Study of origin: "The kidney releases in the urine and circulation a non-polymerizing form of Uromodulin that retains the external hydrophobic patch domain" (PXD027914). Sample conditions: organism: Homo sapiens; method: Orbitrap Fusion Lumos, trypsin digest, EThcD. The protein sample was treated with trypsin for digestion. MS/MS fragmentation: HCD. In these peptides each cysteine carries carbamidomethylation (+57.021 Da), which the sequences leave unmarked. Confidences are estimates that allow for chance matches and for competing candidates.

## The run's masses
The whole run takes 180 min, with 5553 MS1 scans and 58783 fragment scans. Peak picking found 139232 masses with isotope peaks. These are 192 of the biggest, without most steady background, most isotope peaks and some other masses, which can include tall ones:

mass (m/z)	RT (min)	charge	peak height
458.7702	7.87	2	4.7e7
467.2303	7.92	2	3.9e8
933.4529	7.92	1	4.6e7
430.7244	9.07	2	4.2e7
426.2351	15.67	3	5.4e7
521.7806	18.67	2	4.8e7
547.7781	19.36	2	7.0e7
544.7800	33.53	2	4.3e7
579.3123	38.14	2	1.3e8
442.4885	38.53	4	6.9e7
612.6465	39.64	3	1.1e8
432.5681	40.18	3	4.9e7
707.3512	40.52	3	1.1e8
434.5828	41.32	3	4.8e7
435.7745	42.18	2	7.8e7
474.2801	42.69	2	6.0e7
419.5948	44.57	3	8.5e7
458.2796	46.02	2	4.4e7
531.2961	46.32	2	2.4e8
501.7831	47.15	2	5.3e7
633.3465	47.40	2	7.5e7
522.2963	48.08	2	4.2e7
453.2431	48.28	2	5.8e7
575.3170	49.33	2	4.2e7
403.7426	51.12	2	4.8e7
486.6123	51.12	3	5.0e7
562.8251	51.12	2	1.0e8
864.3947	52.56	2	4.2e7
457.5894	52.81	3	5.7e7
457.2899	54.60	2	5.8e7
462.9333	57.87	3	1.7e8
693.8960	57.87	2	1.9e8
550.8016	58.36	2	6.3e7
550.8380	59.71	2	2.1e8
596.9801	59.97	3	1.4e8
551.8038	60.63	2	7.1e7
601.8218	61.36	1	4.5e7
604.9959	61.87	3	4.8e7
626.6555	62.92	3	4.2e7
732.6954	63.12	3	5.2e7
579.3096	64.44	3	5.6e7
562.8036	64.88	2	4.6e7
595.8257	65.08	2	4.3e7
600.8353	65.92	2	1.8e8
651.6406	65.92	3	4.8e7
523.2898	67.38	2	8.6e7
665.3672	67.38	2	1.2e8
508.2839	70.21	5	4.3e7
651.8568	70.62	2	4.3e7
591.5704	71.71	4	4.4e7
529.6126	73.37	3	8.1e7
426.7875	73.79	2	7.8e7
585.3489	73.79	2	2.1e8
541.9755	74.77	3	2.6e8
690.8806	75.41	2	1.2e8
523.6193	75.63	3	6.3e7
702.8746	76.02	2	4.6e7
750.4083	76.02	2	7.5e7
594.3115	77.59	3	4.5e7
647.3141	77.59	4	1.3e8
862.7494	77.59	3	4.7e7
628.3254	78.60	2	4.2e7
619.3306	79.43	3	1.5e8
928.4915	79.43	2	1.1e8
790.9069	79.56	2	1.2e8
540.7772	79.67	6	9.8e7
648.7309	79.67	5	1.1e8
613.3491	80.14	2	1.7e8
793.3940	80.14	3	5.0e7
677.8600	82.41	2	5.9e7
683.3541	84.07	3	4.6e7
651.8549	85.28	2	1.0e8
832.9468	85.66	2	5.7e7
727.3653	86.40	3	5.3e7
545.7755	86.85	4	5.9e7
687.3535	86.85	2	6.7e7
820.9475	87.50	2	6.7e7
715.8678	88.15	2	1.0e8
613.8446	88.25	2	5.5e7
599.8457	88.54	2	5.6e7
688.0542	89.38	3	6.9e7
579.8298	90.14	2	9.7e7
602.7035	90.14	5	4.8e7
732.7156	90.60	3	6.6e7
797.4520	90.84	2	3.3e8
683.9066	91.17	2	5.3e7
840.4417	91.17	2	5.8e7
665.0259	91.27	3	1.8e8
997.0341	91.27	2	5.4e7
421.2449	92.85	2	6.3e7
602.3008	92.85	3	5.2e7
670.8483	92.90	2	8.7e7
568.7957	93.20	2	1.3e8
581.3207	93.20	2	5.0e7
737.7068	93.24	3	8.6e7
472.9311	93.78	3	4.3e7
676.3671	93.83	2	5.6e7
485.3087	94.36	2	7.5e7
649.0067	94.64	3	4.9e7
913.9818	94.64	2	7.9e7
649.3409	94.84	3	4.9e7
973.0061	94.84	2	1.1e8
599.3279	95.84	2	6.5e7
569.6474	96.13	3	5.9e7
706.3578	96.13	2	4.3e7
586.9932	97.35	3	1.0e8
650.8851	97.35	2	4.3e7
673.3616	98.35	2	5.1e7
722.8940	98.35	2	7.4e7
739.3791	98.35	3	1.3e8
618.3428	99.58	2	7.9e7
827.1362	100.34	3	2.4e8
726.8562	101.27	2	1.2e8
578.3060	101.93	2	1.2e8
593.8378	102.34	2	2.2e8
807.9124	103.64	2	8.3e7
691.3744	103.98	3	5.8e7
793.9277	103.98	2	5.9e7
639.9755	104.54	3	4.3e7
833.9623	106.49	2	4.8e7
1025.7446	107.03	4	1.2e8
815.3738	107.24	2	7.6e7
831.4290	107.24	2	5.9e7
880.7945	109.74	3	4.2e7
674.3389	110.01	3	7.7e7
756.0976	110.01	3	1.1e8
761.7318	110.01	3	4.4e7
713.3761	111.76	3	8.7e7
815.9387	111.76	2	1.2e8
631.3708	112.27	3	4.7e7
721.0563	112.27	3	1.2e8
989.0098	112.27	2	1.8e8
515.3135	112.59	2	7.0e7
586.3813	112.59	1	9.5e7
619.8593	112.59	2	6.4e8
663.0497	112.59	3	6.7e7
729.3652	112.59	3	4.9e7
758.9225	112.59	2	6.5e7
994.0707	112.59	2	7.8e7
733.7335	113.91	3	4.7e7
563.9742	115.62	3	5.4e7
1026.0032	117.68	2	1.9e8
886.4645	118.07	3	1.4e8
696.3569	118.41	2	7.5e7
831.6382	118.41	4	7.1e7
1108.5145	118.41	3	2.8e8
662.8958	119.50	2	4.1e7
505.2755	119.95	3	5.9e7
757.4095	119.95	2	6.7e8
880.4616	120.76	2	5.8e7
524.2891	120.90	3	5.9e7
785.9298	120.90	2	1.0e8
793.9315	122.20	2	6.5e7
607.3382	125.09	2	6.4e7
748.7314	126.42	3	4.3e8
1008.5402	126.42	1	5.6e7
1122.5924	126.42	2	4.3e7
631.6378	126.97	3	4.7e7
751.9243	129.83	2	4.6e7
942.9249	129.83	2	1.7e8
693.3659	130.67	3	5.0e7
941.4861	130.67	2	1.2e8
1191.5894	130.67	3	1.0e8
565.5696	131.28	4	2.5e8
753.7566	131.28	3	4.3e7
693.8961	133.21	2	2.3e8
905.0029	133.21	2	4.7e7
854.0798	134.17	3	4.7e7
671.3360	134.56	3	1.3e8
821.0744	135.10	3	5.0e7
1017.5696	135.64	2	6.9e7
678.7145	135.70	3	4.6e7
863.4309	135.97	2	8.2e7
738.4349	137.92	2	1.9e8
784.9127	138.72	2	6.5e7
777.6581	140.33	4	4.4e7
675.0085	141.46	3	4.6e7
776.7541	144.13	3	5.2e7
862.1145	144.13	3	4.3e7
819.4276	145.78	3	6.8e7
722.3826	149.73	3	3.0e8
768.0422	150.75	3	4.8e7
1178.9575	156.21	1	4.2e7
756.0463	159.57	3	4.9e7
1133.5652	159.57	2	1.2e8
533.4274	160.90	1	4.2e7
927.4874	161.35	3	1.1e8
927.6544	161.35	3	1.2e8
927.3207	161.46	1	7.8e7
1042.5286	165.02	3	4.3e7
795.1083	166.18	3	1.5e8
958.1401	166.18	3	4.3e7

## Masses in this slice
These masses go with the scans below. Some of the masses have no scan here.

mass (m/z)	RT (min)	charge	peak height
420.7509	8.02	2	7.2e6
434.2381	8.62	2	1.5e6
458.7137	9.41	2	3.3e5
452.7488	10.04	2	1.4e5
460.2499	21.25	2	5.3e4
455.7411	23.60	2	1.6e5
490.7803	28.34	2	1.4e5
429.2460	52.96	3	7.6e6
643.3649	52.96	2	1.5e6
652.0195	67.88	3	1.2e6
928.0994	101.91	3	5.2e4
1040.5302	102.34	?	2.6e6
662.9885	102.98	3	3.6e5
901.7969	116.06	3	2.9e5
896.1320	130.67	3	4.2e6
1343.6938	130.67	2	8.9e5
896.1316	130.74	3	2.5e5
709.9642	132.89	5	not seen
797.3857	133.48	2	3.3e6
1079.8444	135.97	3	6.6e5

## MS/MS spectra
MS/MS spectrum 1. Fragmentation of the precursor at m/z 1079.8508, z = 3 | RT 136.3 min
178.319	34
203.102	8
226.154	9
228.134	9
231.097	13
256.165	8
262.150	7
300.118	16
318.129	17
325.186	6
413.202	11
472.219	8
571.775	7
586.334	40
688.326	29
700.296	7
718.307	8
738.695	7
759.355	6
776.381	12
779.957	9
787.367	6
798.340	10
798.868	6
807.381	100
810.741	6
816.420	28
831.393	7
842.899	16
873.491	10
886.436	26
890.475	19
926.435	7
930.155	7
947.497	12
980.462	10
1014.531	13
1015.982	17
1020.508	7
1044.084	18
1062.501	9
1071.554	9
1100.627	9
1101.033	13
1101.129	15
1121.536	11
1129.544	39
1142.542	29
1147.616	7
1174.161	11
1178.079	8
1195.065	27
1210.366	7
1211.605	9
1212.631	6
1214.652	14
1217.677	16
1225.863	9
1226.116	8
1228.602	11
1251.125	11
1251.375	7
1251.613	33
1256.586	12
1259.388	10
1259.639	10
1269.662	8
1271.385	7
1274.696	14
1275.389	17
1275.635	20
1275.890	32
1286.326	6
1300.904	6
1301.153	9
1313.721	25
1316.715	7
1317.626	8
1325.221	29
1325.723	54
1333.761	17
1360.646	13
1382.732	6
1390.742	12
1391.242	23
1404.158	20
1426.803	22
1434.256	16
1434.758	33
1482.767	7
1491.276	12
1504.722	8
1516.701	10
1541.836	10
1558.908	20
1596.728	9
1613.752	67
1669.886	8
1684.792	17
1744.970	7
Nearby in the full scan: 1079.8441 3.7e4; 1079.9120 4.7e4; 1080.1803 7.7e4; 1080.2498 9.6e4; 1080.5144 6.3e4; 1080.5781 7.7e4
Ion assignments:
- 262.150: y2
- 688.326: y6
- 816.420: y7
- 1142.542: y10
- 571.775: y10(2+)
- 1256.586: y11
- 1516.701: y13
- 1613.752: y14
- 807.381: y14(2+)
- 1684.792: y15
- 842.899: y15(2+)
- 1015.982: y18(2+)
- 1101.033: y20(2+)
- 1129.544: y21(2+)
- 1195.065: y22(2+)
- 1251.613: y23(2+)
- 1360.646: y25(2+)
- 1404.158: y26(2+)
- 231.097: b2
- 318.129: b3
- 1596.728: y14-17
- 798.868: y14-17(2+)
- 300.118: b3-18
- 413.202: b4-18
- 718.307: b7-18
- 831.393: b8-18
- 203.102: a2
- 228.134: internal-GGI
- 472.219: internal-PPYN
Plausible peptides:
1. TESLSSMLMGGIAFQAPPYNPNDKPAEESR	0.99
Probably mixed in: AALNSMTNSFITQLGEPKPTVLSLHPGWVK (3+, m/z 1079.58): b3 256.165, y5 586.334, y12 1333.761, y14 1558.908, y16 1744.970

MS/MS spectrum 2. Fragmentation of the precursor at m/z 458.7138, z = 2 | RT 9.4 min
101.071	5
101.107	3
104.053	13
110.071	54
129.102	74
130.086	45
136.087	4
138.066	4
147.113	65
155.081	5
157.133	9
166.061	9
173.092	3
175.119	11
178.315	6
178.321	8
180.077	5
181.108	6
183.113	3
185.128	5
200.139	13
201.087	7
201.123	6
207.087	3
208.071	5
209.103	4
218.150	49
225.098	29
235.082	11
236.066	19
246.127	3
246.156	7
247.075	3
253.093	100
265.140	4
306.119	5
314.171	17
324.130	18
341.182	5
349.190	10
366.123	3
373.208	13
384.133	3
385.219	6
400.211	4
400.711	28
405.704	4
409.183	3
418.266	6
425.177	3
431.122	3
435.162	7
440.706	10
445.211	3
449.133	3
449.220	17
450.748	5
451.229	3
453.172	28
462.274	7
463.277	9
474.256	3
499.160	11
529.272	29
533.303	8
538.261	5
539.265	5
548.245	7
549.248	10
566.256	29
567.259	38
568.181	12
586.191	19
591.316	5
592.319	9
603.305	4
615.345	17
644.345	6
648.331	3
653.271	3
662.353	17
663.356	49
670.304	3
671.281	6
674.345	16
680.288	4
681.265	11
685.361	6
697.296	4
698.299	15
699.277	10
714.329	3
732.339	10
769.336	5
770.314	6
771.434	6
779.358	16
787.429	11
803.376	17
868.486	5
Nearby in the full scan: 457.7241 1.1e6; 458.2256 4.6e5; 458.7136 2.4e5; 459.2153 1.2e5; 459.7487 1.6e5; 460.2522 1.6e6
Ion assignments:
- 147.113: y1
- 218.150: y2
- 418.266: y4
- 779.358: y7
- 253.093: b2
- 384.133: b3
- 499.160: b4
- 586.191: b5
- 699.277: b6
- 770.314: b7
- 129.102: y1-18
- 130.086: y1-17
- 200.139: y2-18
- 201.123: y2-17
- 235.082: b2-18
- 366.123: b3-18
- 568.181: b5-18
- 681.265: b6-18
- 225.098: a2
- 671.281: a6
- 449.133: internal-DMDS
- 101.107: imm K
- 104.053: imm M
- 110.071: imm H
Plausible peptides:
1. HDMDSLAK	0.99
Probably mixed in: DHAELMAK (2+, m/z 457.72): b3 324.130, y3 349.190, b4 453.172, y4 462.274, b5 566.256, y5 591.316, y6 662.353, b6 697.296

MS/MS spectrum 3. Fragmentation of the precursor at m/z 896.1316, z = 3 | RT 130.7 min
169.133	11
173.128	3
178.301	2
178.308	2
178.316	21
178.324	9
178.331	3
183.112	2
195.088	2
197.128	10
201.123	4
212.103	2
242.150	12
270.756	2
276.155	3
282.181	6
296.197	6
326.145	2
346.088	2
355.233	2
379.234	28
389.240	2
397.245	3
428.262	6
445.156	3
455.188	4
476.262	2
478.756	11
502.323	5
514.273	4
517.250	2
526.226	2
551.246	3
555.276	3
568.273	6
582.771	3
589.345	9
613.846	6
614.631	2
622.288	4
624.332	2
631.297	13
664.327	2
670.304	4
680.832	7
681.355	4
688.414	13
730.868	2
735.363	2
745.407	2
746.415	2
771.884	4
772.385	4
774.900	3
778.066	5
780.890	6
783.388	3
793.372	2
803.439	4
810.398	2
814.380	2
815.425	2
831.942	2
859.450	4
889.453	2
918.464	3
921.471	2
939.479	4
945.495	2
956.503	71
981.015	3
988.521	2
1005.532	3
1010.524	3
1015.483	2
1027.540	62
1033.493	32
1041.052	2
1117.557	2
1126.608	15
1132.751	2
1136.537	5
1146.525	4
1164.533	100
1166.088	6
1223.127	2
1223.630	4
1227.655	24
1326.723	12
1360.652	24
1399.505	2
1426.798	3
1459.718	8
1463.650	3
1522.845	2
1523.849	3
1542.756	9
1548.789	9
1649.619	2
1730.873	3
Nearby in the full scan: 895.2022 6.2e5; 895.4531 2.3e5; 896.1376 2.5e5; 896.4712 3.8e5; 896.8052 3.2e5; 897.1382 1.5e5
Ion assignments:
- 276.155: y2
- 389.240: y3
- 502.323: y4
- 745.407: y6
- 859.450: y7
- 956.503: y8
- 478.756: y8(2+)
- 1027.540: y9
- 514.273: y9(2+)
- 1126.608: y10
- 1227.655: y11
- 1326.723: y12
- 1522.845: y14
- 195.088: b2
- 476.262: b5
- 589.345: b6
- 688.414: b7
- 803.439: b8
- 918.464: b9
- 1033.493: b10
- 517.250: b10(2+)
- 1164.533: b11
- 582.771: b11(2+)
- 631.297: b12(2+)
- 1360.652: b13
- 680.832: b13(2+)
- 1459.718: b14
- 780.890: b15(2+)
- 1730.873: b17
- 939.479: y8-17
- 1015.483: b10-18
- 1146.525: b11-18
- 622.288: b12-18(2+)
- 1542.756: b15-18
- 771.884: b15-18(2+)
- 1136.537: a11
- 169.133: internal-PV-28
- 173.128: internal-VT-28
- 183.112: internal-VT-18
- 197.128: internal-PV
- 201.123: internal-VT
- 212.103: internal-PN
- 282.181: internal-PLA
- 296.197: internal-PVV
- 326.145: internal-PNN
- 346.088: internal-DDD
- 397.245: internal-PVVT
- 445.156: internal-VDDD
- 455.188: internal-PNNE
- 568.273: internal-PNNEL
- 681.355: internal-PNNELL
- 772.385: b15-18(2+) M+1
- 1523.849: y14 M+1
Plausible peptides:
1. HGPLALVDDDMPVVTVAPNNELLEK	0.99

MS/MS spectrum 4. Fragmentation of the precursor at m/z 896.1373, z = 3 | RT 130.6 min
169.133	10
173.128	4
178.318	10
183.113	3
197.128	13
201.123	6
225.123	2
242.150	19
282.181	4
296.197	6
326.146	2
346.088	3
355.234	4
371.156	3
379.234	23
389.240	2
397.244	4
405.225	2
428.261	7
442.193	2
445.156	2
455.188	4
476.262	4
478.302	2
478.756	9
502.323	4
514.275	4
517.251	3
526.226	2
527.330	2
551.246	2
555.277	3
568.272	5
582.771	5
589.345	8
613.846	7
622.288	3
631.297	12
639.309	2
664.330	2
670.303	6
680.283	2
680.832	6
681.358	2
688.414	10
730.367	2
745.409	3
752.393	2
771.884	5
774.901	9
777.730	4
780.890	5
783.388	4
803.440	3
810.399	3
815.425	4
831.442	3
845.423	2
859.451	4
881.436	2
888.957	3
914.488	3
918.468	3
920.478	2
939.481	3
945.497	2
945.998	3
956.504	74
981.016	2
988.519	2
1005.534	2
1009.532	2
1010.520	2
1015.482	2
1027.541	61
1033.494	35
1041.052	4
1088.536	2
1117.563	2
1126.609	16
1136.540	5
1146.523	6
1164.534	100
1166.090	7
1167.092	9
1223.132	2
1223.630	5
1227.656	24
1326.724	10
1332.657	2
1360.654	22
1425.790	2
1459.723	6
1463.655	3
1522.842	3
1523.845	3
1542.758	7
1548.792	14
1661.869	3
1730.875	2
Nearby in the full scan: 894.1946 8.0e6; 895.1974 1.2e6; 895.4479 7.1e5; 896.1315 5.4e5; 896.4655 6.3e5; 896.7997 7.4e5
Same precursor as scan 3 and at about the same time. Recurring here: scan 3's y8, y8(2+), y9, y9(2+), y10, y11, y12 and y14.
Ion assignments:
- 389.240: y3
- 502.323: y4
- 745.409: y6
- 859.451: y7
- 956.504: y8
- 478.756: y8(2+)
- 1027.541: y9
- 514.275: y9(2+)
- 1126.609: y10
- 1227.656: y11
- 1326.724: y12
- 1425.790: y13
- 1522.842: y14
- 405.225: b4
- 476.262: b5
- 589.345: b6
- 688.414: b7
- 803.440: b8
- 918.468: b9
- 1033.494: b10
- 517.251: b10(2+)
- 1164.534: b11
- 582.771: b11(2+)
- 631.297: b12(2+)
- 1360.654: b13
- 680.832: b13(2+)
- 1459.723: b14
- 730.367: b14(2+)
- 780.890: b15(2+)
- 1730.875: b17
- 939.481: y8-17
- 1009.532: y9-18
- 1010.520: y9-17
- 1015.482: b10-18
- 1146.523: b11-18
- 622.288: b12-18(2+)
- 1542.758: b15-18
- 771.884: b15-18(2+)
- 1136.540: a11
- 1332.657: a13
- 169.133: internal-PV-28
- 173.128: internal-VT-28
- 183.113: internal-VT-18
- 197.128: internal-PV
- 201.123: internal-VT
- 282.181: internal-PLA
- 296.197: internal-PVV
- 326.146: internal-PNN
- 346.088: internal-DDD
- 397.244: internal-PVVT
- 445.156: internal-VDDD
- 455.188: internal-PNNE
- 568.272: internal-PNNEL
- 681.358: internal-PNNELL
- 1523.845: y14 M+1
Plausible peptides:
1. HGPLALVDDDMPVVTVAPNNELLEK	0.90

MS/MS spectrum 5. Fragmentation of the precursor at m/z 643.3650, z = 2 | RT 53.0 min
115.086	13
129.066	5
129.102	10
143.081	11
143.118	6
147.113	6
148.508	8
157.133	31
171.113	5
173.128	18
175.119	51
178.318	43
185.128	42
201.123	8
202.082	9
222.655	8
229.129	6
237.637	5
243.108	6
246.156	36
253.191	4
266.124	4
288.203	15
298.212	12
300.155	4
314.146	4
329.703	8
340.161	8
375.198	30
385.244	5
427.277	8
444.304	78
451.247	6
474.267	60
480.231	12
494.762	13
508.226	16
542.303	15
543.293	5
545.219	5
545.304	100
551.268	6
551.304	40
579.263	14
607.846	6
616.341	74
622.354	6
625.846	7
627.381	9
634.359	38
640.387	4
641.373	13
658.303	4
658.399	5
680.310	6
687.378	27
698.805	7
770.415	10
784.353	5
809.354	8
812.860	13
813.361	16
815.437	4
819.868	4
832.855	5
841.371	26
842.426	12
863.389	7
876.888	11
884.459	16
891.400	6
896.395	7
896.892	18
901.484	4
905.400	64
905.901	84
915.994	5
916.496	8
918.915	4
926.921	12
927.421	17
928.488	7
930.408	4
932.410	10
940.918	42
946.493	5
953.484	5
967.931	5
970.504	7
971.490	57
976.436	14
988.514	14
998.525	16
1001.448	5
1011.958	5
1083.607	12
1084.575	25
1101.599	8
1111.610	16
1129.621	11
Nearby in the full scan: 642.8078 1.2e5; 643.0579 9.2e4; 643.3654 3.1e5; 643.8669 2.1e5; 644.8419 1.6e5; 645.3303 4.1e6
Ion assignments:
- 175.119: y1
- 288.203: y2
- 444.304: y3
- 658.399: y5
- 329.703: y5(2+)
- 901.484: y7
- 451.247: y7(2+)
- 988.514: y8
- 494.762: y8(2+)
- 1101.599: y9
- 551.304: y9(2+)
- 607.846: y10(2+)
- 185.128: b2
- 298.212: b3
- 385.244: b4
- 842.426: b8
- 998.525: b9
- 1111.610: b10
- 427.277: y3-17
- 542.303: y4-17
- 640.387: y5-18
- 641.373: y5-17
- 770.415: y6-17
- 884.459: y7-17
- 970.504: y8-18
- 971.490: y8-17
- 1084.575: y9-17
- 157.133: a2
- 634.359: p-18(2+)
Plausible peptides:
1. ALLSNEVDRLR	0.99
Probably mixed in: GANAGHATEANMDRLDGAGAAAAVEAR (4+, m/z 642.56): b2 129.066, b3 243.108, y2 246.156, b4 314.146, y3 375.198, y4 474.267, b6 508.226, y5 545.304, b7 579.263, y6 616.341, b8 680.310, y7 687.378, b9 809.354, y9 815.437

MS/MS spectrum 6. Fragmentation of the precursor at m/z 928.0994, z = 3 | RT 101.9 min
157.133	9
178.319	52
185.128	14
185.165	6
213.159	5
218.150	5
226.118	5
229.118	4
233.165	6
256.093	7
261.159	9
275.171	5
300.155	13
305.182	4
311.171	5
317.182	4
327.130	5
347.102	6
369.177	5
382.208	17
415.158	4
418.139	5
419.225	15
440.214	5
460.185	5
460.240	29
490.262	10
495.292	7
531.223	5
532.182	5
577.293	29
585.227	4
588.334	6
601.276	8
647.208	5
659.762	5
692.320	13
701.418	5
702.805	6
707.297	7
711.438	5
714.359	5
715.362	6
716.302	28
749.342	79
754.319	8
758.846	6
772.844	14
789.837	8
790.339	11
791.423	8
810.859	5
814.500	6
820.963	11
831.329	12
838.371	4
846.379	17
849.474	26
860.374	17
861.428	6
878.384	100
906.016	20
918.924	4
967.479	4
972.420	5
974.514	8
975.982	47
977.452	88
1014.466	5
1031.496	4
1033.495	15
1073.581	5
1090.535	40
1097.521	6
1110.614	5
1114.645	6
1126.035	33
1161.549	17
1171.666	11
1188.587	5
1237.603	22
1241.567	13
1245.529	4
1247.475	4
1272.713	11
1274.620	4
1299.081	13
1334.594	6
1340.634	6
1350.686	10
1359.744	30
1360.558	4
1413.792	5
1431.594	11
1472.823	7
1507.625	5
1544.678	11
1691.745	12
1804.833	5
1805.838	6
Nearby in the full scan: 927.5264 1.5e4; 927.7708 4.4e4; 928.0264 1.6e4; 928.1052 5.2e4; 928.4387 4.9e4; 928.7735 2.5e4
Ion assignments:
- 218.150: y2
- 305.182: y3
- 419.225: y5
- 490.262: y6
- 577.293: y7
- 692.320: y8
- 749.342: y9
- 878.384: y10
- 977.452: y11
- 1090.535: y12
- 1237.603: y13
- 1350.686: y14
- 975.982: y19(2+)
- 1033.495: y20(2+)
- 1097.521: y21(2+)
- 1126.035: y22(2+)
- 1161.549: y23(2+)
- 1241.567: y24(2+)
- 1299.081: y25(2+)
- 1334.594: y26(2+)
- 185.128: b2
- 300.155: b3
- 460.185: b4
- 531.223: b5
- 716.302: b7
- 831.329: b8
- 1431.594: b13
- 1544.678: b14
- 772.844: b14(2+)
- 1691.745: b15
- 846.379: b15(2+)
- 1804.833: b16
- 860.374: y10-18
- 707.297: b13-18(2+)
- 157.133: a2
- 185.165: internal-LV-28
- 213.159: internal-LV
- 229.118: internal-VE
- 233.165: internal-LF-28
- 261.159: internal-LF
- 347.102: internal-ADC
- 418.139: internal-ADCA
- 601.276: internal-PMRSE
- 714.359: internal-PMRSEL
- 715.362: internal-PMRSEL M+1
- 1805.838: b16 M+1
Plausible peptides:
1. LADCAGQDPMRSELFLVEGDSAGGSAK at M+1	0.75
2. LADCAGQDPM(ox)RAELFLVEGDSAGGSAK at M+1	0.25

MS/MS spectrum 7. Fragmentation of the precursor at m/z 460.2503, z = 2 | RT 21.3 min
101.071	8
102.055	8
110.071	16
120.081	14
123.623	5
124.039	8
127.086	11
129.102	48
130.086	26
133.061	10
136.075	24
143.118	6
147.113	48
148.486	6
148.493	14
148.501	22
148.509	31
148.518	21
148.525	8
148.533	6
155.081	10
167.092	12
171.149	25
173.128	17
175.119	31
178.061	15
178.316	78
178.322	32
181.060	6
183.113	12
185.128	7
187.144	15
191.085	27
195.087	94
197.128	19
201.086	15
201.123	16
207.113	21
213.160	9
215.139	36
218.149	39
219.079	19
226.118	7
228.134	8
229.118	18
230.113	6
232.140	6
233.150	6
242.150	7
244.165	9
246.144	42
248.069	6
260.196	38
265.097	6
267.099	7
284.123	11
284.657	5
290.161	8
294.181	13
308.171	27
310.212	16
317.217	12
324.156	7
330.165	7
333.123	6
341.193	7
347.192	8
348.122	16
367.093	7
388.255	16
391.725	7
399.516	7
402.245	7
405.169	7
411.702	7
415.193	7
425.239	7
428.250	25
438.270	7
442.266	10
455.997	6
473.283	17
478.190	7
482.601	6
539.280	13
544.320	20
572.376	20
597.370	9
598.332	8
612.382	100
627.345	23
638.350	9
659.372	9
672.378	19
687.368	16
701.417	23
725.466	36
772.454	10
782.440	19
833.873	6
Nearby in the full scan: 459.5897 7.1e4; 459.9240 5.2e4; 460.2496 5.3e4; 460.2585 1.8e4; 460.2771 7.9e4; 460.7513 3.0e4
Ion assignments:
- 147.113: y1
- 218.149: y2
- 317.217: y3
- 388.255: y4
- 572.376: y6
- 701.417: y7
- 772.454: y8
- 219.079: b2
- 348.122: b3
- 129.102: y1-18
- 130.086: y1-17
- 201.123: y2-17
- 442.266: y5-17
- 155.081: b2-64
- 284.123: b3-64
- 539.280: b6-64
- 638.350: b7-64
- 191.085: a2
- 428.250: p-64(2+)
- 102.055: imm E
Plausible peptides:
1. M(ox)AELAAVAK	0.99

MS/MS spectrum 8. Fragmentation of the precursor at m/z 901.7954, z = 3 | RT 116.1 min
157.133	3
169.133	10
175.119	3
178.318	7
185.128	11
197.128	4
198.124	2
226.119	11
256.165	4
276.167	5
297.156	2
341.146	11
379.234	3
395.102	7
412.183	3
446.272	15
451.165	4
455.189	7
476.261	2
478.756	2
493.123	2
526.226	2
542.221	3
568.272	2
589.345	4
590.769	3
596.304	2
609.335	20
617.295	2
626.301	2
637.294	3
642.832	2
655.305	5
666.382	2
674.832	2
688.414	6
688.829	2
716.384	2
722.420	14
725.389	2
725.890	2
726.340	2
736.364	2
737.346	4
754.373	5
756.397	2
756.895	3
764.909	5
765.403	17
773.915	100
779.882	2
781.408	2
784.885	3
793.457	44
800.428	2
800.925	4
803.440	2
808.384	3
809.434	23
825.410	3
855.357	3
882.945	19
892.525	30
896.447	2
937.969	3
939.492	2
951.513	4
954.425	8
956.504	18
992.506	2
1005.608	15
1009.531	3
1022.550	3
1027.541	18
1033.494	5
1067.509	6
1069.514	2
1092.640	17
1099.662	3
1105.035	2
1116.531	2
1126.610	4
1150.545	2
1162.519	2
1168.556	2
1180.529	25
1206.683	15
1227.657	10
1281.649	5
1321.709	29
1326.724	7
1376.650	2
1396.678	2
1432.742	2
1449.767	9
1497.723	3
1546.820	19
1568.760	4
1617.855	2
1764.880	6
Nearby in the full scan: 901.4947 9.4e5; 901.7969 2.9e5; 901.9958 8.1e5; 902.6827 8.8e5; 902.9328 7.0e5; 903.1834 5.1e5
Ion assignments:
- 956.504: y8
- 478.756: y8(2+)
- 1027.541: y9
- 1126.610: y10
- 1227.657: y11
- 1326.724: y12
- 476.261: b5
- 589.345: b6
- 688.414: b7
- 803.440: b8
- 1033.494: b10
- 1180.529: b11
- 590.769: b11(2+)
- 1376.650: b13
- 688.829: b13(2+)
- 1009.531: y9-18
- 1116.531: b11-64
- 1162.519: b11-18
- 779.882: b15-18(2+)
Plausible peptides:
1. HGPLALVDDDM(ox)PVVTVAPNNELLEK at M+1	0.90

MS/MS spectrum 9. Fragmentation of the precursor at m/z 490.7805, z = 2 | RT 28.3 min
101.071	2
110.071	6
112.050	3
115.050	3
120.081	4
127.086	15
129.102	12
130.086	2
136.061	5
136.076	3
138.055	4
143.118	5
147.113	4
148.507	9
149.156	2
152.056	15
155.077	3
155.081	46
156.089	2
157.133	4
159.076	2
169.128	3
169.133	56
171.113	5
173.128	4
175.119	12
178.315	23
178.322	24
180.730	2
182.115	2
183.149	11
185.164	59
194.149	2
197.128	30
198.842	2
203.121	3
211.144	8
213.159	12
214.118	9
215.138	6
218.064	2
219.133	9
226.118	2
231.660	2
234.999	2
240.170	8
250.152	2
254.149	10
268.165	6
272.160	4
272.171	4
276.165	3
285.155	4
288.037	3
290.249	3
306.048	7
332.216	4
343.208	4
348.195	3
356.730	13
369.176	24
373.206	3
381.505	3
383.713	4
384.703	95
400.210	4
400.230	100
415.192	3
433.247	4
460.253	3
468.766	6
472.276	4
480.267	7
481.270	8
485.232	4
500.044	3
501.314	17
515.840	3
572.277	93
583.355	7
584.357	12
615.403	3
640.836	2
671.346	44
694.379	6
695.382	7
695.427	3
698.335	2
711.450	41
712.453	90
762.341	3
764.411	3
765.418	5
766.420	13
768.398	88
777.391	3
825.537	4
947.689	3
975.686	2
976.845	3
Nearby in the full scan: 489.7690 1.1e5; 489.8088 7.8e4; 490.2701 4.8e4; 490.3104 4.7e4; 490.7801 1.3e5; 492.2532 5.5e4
Ion assignments:
- 175.119: y1
- 400.230: y3
- 572.277: y5
- 671.346: y6
- 768.398: y7
- 384.703: y7(2+)
- 213.159: b2
- 185.164: a2
- 169.133: internal-PV-28
- 183.149: internal-IP-28
- 197.128: internal-PV
- 211.144: internal-IP
- 226.118: internal-PQ
- 254.149: internal-PVG
- 369.176: internal-PVGD
- 101.071: imm Q
Plausible peptides:
1. VIPVGDPQR	0.65
2. another sequence or form	0.35

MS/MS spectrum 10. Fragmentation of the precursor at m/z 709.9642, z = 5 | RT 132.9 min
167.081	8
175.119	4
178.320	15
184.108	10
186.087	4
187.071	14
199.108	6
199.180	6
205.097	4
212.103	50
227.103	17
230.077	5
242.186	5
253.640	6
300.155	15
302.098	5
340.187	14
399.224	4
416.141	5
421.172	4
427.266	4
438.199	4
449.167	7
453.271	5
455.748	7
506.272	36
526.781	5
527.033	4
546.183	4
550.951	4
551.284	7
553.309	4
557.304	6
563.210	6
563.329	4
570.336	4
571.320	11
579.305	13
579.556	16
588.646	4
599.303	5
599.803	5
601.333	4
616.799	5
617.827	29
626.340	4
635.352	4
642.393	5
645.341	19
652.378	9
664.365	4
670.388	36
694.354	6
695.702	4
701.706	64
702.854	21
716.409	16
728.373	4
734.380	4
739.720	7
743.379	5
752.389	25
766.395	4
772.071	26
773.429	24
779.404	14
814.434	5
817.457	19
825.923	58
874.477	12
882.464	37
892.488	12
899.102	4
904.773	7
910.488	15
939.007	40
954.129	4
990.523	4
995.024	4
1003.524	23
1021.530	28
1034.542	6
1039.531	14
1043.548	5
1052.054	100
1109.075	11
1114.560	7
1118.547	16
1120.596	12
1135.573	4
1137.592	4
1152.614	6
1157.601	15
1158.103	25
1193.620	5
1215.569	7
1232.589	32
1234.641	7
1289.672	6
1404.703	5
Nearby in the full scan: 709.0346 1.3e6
Ion assignments:
- 175.119: y1
- 506.272: y4
- 253.640: y4(2+)
- 716.409: y6
- 773.429: y7
- 910.488: y8
- 455.748: y8(2+)
- 1039.531: y9
- 1152.614: y10
- 1289.672: y11
- 645.341: y11(2+)
- 1404.703: y12
- 702.854: y12(2+)
- 752.389: y13(2+)
- 825.923: y14(2+)
- 550.951: y14(3+)
- 882.464: y15(2+)
- 588.646: y15(3+)
- 939.007: y16(2+)
- 626.340: y16(3+)
- 1052.054: y18(2+)
- 701.706: y18(3+)
- 1109.075: y19(2+)
- 739.720: y19(3+)
- 1157.601: y20(2+)
- 772.071: y20(3+)
- 242.186: b2
- 427.266: b4
- 571.320: b6
- 670.388: b7
- 817.457: b8
- 874.477: b9
- 1003.524: b10
- 1118.547: b11
- 1232.589: b12
- 616.799: b12(2+)
- 1021.530: y9-18
- 743.379: y13-18(2+)
- 995.024: y17-17(2+)
- 1043.548: y18-17(2+)
- 553.309: b6-18
- 652.378: b7-18
- 1215.569: b12-17
- 642.393: a7
- 184.108: internal-NP-28
- 186.087: internal-GQ
- 187.071: internal-GE
- 199.108: internal-PE-28
- 205.097: internal-FG
- 212.103: internal-NP
- 227.103: internal-PE
- 230.077: internal-DN
- 302.098: internal-GED
- 340.187: internal-PEL
- 416.141: internal-GEDN
- 438.199: internal-PNPE
- 449.167: internal-FGED
- 453.271: internal-PELL
- 551.284: internal-PNPEL
- 664.365: internal-PNPELL
- 1158.103: y20(2+) M+1
Plausible peptides:
1. LKGQGSVFGEDNPNPELLFVDHIEHGPLPFSR	0.99

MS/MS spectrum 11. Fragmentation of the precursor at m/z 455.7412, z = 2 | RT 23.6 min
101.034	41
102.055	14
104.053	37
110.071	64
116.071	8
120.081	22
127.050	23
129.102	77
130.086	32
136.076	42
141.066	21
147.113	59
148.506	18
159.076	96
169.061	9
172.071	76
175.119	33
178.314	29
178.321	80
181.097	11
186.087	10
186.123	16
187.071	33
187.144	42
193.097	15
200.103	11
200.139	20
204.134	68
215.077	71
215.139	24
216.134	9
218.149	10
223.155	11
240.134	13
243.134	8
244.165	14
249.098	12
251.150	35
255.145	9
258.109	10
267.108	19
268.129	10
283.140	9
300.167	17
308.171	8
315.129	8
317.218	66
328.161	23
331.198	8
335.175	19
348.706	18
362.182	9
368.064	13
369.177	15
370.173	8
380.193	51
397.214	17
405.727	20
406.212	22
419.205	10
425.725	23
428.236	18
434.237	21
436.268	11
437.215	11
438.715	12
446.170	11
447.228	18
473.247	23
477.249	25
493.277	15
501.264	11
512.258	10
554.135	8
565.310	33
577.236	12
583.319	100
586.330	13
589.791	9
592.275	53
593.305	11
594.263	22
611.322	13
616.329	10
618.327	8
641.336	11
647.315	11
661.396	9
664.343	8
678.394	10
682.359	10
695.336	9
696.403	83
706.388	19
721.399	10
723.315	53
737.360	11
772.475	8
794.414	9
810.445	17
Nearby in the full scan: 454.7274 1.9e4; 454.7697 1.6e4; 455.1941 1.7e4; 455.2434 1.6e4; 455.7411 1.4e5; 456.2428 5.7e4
Ion assignments:
- 147.113: y1
- 204.134: y2
- 317.218: y3
- 583.319: y5
- 696.403: y6
- 348.706: y6(2+)
- 215.077: b2
- 328.161: b3
- 594.263: b5
- 129.102: y1-18
- 130.086: y1-17
- 186.123: y2-18
- 565.310: y5-18
- 678.394: y6-18
- 577.236: b5-17
- 300.167: a3
- 447.228: p-17(2+)
- 308.171: internal-GLH
- 362.182: internal-LHE-18
- 380.193: internal-LHE
- 437.215: internal-GLHE
- 493.277: internal-LHEI
- 102.055: imm E
- 110.071: imm H
Plausible peptides:
1. (carb)-NGLHEIGK	0.90

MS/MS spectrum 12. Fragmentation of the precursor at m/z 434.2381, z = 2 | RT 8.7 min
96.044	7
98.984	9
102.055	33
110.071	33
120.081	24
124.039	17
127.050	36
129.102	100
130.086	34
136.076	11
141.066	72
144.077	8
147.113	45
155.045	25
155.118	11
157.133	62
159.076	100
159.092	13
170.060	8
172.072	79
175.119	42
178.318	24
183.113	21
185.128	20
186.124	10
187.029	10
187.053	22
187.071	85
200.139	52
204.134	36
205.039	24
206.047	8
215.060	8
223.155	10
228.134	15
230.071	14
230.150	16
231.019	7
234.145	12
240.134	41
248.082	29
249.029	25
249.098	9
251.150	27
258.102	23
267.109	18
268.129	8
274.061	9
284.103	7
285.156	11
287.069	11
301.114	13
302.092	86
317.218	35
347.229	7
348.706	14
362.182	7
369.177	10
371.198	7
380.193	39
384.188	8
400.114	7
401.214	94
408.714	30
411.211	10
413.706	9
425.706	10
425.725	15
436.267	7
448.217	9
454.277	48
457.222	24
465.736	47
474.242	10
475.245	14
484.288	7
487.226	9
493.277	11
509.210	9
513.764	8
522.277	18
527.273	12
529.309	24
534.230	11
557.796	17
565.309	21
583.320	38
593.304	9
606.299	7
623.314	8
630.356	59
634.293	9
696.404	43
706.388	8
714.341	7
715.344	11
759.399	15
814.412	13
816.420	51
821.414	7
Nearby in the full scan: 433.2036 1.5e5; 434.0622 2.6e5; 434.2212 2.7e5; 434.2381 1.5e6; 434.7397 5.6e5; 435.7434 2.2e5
Relative to scan 11, this peptide measures about 43.01 Da lighter. Shared peaks include that scan's y1, y2, y3, y5, y6 and y6(2+). Shifted by that mass: scan 11's b2 to 172.072, b3 to 285.156.
Ion assignments:
- 147.113: y1
- 204.134: y2
- 317.218: y3
- 583.320: y5
- 696.404: y6
- 348.706: y6(2+)
- 172.072: b2
- 285.156: b3
- 129.102: y1-18
- 130.086: y1-17
- 186.124: y2-18
- 565.309: y5-18
- 155.045: b2-17
- 268.129: b3-17
- 534.230: b5-17
- 144.077: a2
- 425.725: p-17(2+)
- 102.055: imm E
- 110.071: imm H
Plausible peptides:
1. NGLHEIGK	0.65
2. NGLEHIGK	0.30
Probably mixed in: GEALNGETKPER (3+, m/z 434.22): y1 175.119, b2 187.071, y3 401.214, y4 529.309, y5 630.356, y6 759.399, y7 816.420

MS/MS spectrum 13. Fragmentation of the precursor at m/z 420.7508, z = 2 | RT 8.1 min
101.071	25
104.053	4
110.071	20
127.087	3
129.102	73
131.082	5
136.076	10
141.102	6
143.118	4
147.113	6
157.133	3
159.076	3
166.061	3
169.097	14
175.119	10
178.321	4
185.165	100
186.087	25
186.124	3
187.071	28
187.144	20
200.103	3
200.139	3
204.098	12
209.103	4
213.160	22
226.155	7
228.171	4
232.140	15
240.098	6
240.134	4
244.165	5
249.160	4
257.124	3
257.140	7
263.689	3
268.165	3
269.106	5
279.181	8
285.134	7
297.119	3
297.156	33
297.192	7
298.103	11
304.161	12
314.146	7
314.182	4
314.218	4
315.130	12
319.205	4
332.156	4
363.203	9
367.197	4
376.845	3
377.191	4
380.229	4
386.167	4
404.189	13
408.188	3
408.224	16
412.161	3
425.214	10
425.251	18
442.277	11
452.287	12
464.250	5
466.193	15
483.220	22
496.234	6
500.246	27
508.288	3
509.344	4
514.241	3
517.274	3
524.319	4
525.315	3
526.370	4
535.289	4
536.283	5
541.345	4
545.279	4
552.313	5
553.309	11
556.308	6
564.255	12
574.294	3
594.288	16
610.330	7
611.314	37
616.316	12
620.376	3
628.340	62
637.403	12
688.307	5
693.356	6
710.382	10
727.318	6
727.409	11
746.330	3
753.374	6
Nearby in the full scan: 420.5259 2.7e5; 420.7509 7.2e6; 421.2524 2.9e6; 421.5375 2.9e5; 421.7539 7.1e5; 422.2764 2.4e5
Ion assignments:
- 204.098: y2
- 332.156: y3
- 500.246: y5
- 628.340: y6
- 727.409: y7
- 213.160: b2
- 509.344: b5
- 637.403: b6
- 319.205: b6(2+)
- 186.087: y2-18
- 187.071: y2-17
- 314.146: y3-18
- 315.130: y3-17
- 386.167: y4-17
- 483.220: y5-17
- 611.314: y6-17
- 710.382: y7-17
- 620.376: b6-17
- 185.165: a2
- 297.156: internal-PAQ
- 297.192: internal-KPA
- 425.214: internal-PAQQ
- 425.251: internal-KPAQ
- 101.071: imm Q
Plausible peptides:
1. LVKPAQQG	0.99

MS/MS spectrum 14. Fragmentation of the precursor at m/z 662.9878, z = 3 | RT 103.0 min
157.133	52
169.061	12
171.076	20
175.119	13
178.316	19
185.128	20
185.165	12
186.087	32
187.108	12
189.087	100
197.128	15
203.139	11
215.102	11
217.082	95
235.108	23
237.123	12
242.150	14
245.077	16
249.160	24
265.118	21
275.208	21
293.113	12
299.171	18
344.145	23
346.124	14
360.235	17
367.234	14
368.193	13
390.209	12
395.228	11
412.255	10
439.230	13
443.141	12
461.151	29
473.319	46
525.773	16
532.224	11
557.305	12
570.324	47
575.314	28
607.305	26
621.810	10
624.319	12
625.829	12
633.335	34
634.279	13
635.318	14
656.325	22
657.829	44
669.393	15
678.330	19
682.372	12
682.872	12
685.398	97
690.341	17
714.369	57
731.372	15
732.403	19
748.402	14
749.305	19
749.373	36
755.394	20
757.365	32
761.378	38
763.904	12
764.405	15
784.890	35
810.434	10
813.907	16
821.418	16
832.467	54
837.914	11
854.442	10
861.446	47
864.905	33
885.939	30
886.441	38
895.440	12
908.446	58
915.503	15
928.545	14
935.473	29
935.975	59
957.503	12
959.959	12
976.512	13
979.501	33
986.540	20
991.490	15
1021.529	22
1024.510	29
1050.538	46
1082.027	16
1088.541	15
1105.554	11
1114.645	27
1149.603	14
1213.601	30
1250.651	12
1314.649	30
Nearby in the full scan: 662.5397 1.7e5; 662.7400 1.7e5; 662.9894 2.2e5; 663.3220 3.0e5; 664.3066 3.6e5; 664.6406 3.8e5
Ion assignments:
- 360.235: y3
- 473.319: y4
- 685.398: y6
- 832.467: y7
- 979.501: y8
- 1050.538: y9
- 525.773: y9(2+)
- 1213.601: y10
- 607.305: y10(2+)
- 1314.649: y11
- 657.829: y11(2+)
- 714.369: y12(2+)
- 763.904: y13(2+)
- 821.418: y14(2+)
- 885.939: y15(2+)
- 217.082: b2
- 346.124: b3
- 461.151: b4
- 915.503: y8-64
- 986.540: y9-64
- 1149.603: y10-64
- 1250.651: y11-64
- 625.829: y11-64(2+)
- 682.372: y12-64(2+)
- 755.394: y13-17(2+)
- 443.141: b4-18
- 189.087: a2
- 344.145: internal-EDV
- 682.872: y12-64(2+) M+1
- 764.405: y13(2+) M+1
- 886.441: y15(2+) M+1
Plausible peptides:
1. SEEDVLTYAM(ox)FPDIGRK	0.99
Probably mixed in: YREALVEYLSAHLDKLDEDSQR (4+, m/z 663.33): y1 175.119, y3 390.209, b5 633.335, y5 634.279, b6 732.403, y6 749.305, b7 861.446, b8 1024.510

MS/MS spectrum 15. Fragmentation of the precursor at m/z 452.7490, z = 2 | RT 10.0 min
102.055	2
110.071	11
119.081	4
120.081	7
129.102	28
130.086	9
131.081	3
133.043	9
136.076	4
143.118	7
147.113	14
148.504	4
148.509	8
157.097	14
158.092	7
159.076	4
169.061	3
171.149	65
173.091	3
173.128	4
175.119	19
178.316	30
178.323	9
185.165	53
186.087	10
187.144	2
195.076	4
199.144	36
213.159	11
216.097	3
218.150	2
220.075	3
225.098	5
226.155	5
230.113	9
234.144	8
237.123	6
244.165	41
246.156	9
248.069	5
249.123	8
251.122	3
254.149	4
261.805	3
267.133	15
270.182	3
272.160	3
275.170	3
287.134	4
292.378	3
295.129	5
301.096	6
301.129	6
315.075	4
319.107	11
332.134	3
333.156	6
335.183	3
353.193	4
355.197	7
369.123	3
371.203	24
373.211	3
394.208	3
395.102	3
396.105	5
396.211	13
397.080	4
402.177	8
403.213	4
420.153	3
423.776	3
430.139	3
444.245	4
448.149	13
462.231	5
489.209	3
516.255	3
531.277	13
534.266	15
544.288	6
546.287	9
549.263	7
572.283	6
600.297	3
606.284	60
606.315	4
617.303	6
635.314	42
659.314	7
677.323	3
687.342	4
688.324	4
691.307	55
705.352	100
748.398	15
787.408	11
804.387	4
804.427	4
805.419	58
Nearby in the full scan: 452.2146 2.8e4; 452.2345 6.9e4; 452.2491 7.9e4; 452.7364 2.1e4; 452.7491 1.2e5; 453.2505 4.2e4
Ion assignments:
- 147.113: y1
- 234.144: y2
- 371.203: y3
- 534.266: y4
- 635.314: y5
- 748.398: y6
- 805.419: y7
- 403.213: y7(2+)
- 157.097: b2
- 270.182: b3
- 130.086: y1-17
- 353.193: y3-18
- 516.255: y4-18
- 617.303: y5-18
- 787.408: y7-18
- 394.208: y7-18(2+)
- 129.102: a2
- 254.149: internal-GLT-18
- 272.160: internal-GLT
- 402.177: internal-TYH
- 489.209: internal-TYHS
- 110.071: imm H
- 136.076: imm Y
Plausible peptides:
1. VGLTYHSK	0.99

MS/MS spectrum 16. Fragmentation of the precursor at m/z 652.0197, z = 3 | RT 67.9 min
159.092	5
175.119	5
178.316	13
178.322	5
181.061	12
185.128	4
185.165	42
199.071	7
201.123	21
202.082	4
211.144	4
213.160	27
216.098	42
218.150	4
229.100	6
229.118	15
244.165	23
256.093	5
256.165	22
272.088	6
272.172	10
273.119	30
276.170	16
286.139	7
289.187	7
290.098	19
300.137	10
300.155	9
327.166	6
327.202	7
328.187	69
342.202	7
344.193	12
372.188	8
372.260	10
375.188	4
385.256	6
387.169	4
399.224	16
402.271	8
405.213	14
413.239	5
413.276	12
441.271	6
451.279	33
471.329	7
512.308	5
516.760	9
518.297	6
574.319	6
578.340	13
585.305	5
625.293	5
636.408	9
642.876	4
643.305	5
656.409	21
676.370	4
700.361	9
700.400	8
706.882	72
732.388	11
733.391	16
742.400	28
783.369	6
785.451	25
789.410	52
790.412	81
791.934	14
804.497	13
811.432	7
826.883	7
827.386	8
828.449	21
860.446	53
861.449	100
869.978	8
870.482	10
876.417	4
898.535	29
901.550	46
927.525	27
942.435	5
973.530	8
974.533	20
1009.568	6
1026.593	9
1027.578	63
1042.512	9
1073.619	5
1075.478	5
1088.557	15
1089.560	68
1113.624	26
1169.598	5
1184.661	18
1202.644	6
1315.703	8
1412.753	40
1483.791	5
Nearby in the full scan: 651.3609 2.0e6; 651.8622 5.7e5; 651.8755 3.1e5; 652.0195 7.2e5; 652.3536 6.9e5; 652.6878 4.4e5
Ion assignments:
- 244.165: y2
- 372.260: y3
- 471.329: y4
- 700.400: y6
- 828.449: y7
- 927.525: y8
- 1026.593: y9
- 1113.624: y10
- 1184.661: y11
- 1315.703: y12
- 1412.753: y13
- 706.882: y13(2+)
- 1483.791: y14
- 742.400: y14(2+)
- 791.934: y15(2+)
- 869.978: y17(2+)
- 216.098: b2
- 273.119: b3
- 372.188: b4
- 811.432: y7-17
- 1009.568: y9-17
- 733.391: y14-18(2+)
- 199.071: b2-17
- 256.093: b3-17
- 344.193: a4
- 256.165: internal-GVV
- 300.137: internal-APM
- 327.202: internal-VVQ
- 387.169: internal-PMAS
- 585.305: internal-PMASVV
- 870.482: y17(2+) M+1
Plausible peptides:
1. SQGVVAPMASVVQNDVKPK	0.99
Probably mixed in: VLDIAGGTGDLAAK (2+, m/z 650.86): b2 213.160, y2 218.150, y3 289.187, b3 328.187, y4 402.271, b4 441.271, b5 512.308, y6 574.319, y8 732.388, y9 789.410, y10 860.446, y11 973.530, y12 1088.557

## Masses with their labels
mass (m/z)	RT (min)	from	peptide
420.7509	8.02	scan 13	LVKPAQQG
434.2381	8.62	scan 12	NGLHEIGK (uncertain)
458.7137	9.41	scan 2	HDMDSLAK
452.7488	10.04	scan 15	VGLTYHSK
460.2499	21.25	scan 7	M(ox)AELAAVAK
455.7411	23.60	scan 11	(carb)-NGLHEIGK
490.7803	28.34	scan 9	VIPVGDPQR (uncertain)
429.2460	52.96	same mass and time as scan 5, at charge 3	ALLSNEVDRLR
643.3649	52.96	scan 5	ALLSNEVDRLR
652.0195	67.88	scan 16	SQGVVAPMASVVQNDVKPK
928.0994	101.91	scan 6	LADCAGQDPMRSELFLVEGDSAGGSAK at M+1 (uncertain)
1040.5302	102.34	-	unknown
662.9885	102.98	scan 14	SEEDVLTYAM(ox)FPDIGRK
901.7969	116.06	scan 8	HGPLALVDDDM(ox)PVVTVAPNNELLEK at M+1
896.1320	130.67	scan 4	HGPLALVDDDMPVVTVAPNNELLEK
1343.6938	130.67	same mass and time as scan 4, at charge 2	HGPLALVDDDMPVVTVAPNNELLEK
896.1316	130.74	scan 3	HGPLALVDDDMPVVTVAPNNELLEK
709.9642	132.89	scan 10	LKGQGSVFGEDNPNPELLFVDHIEHGPLPFSR
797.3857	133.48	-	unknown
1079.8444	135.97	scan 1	TESLSSMLMGGIAFQAPPYNPNDKPAEESR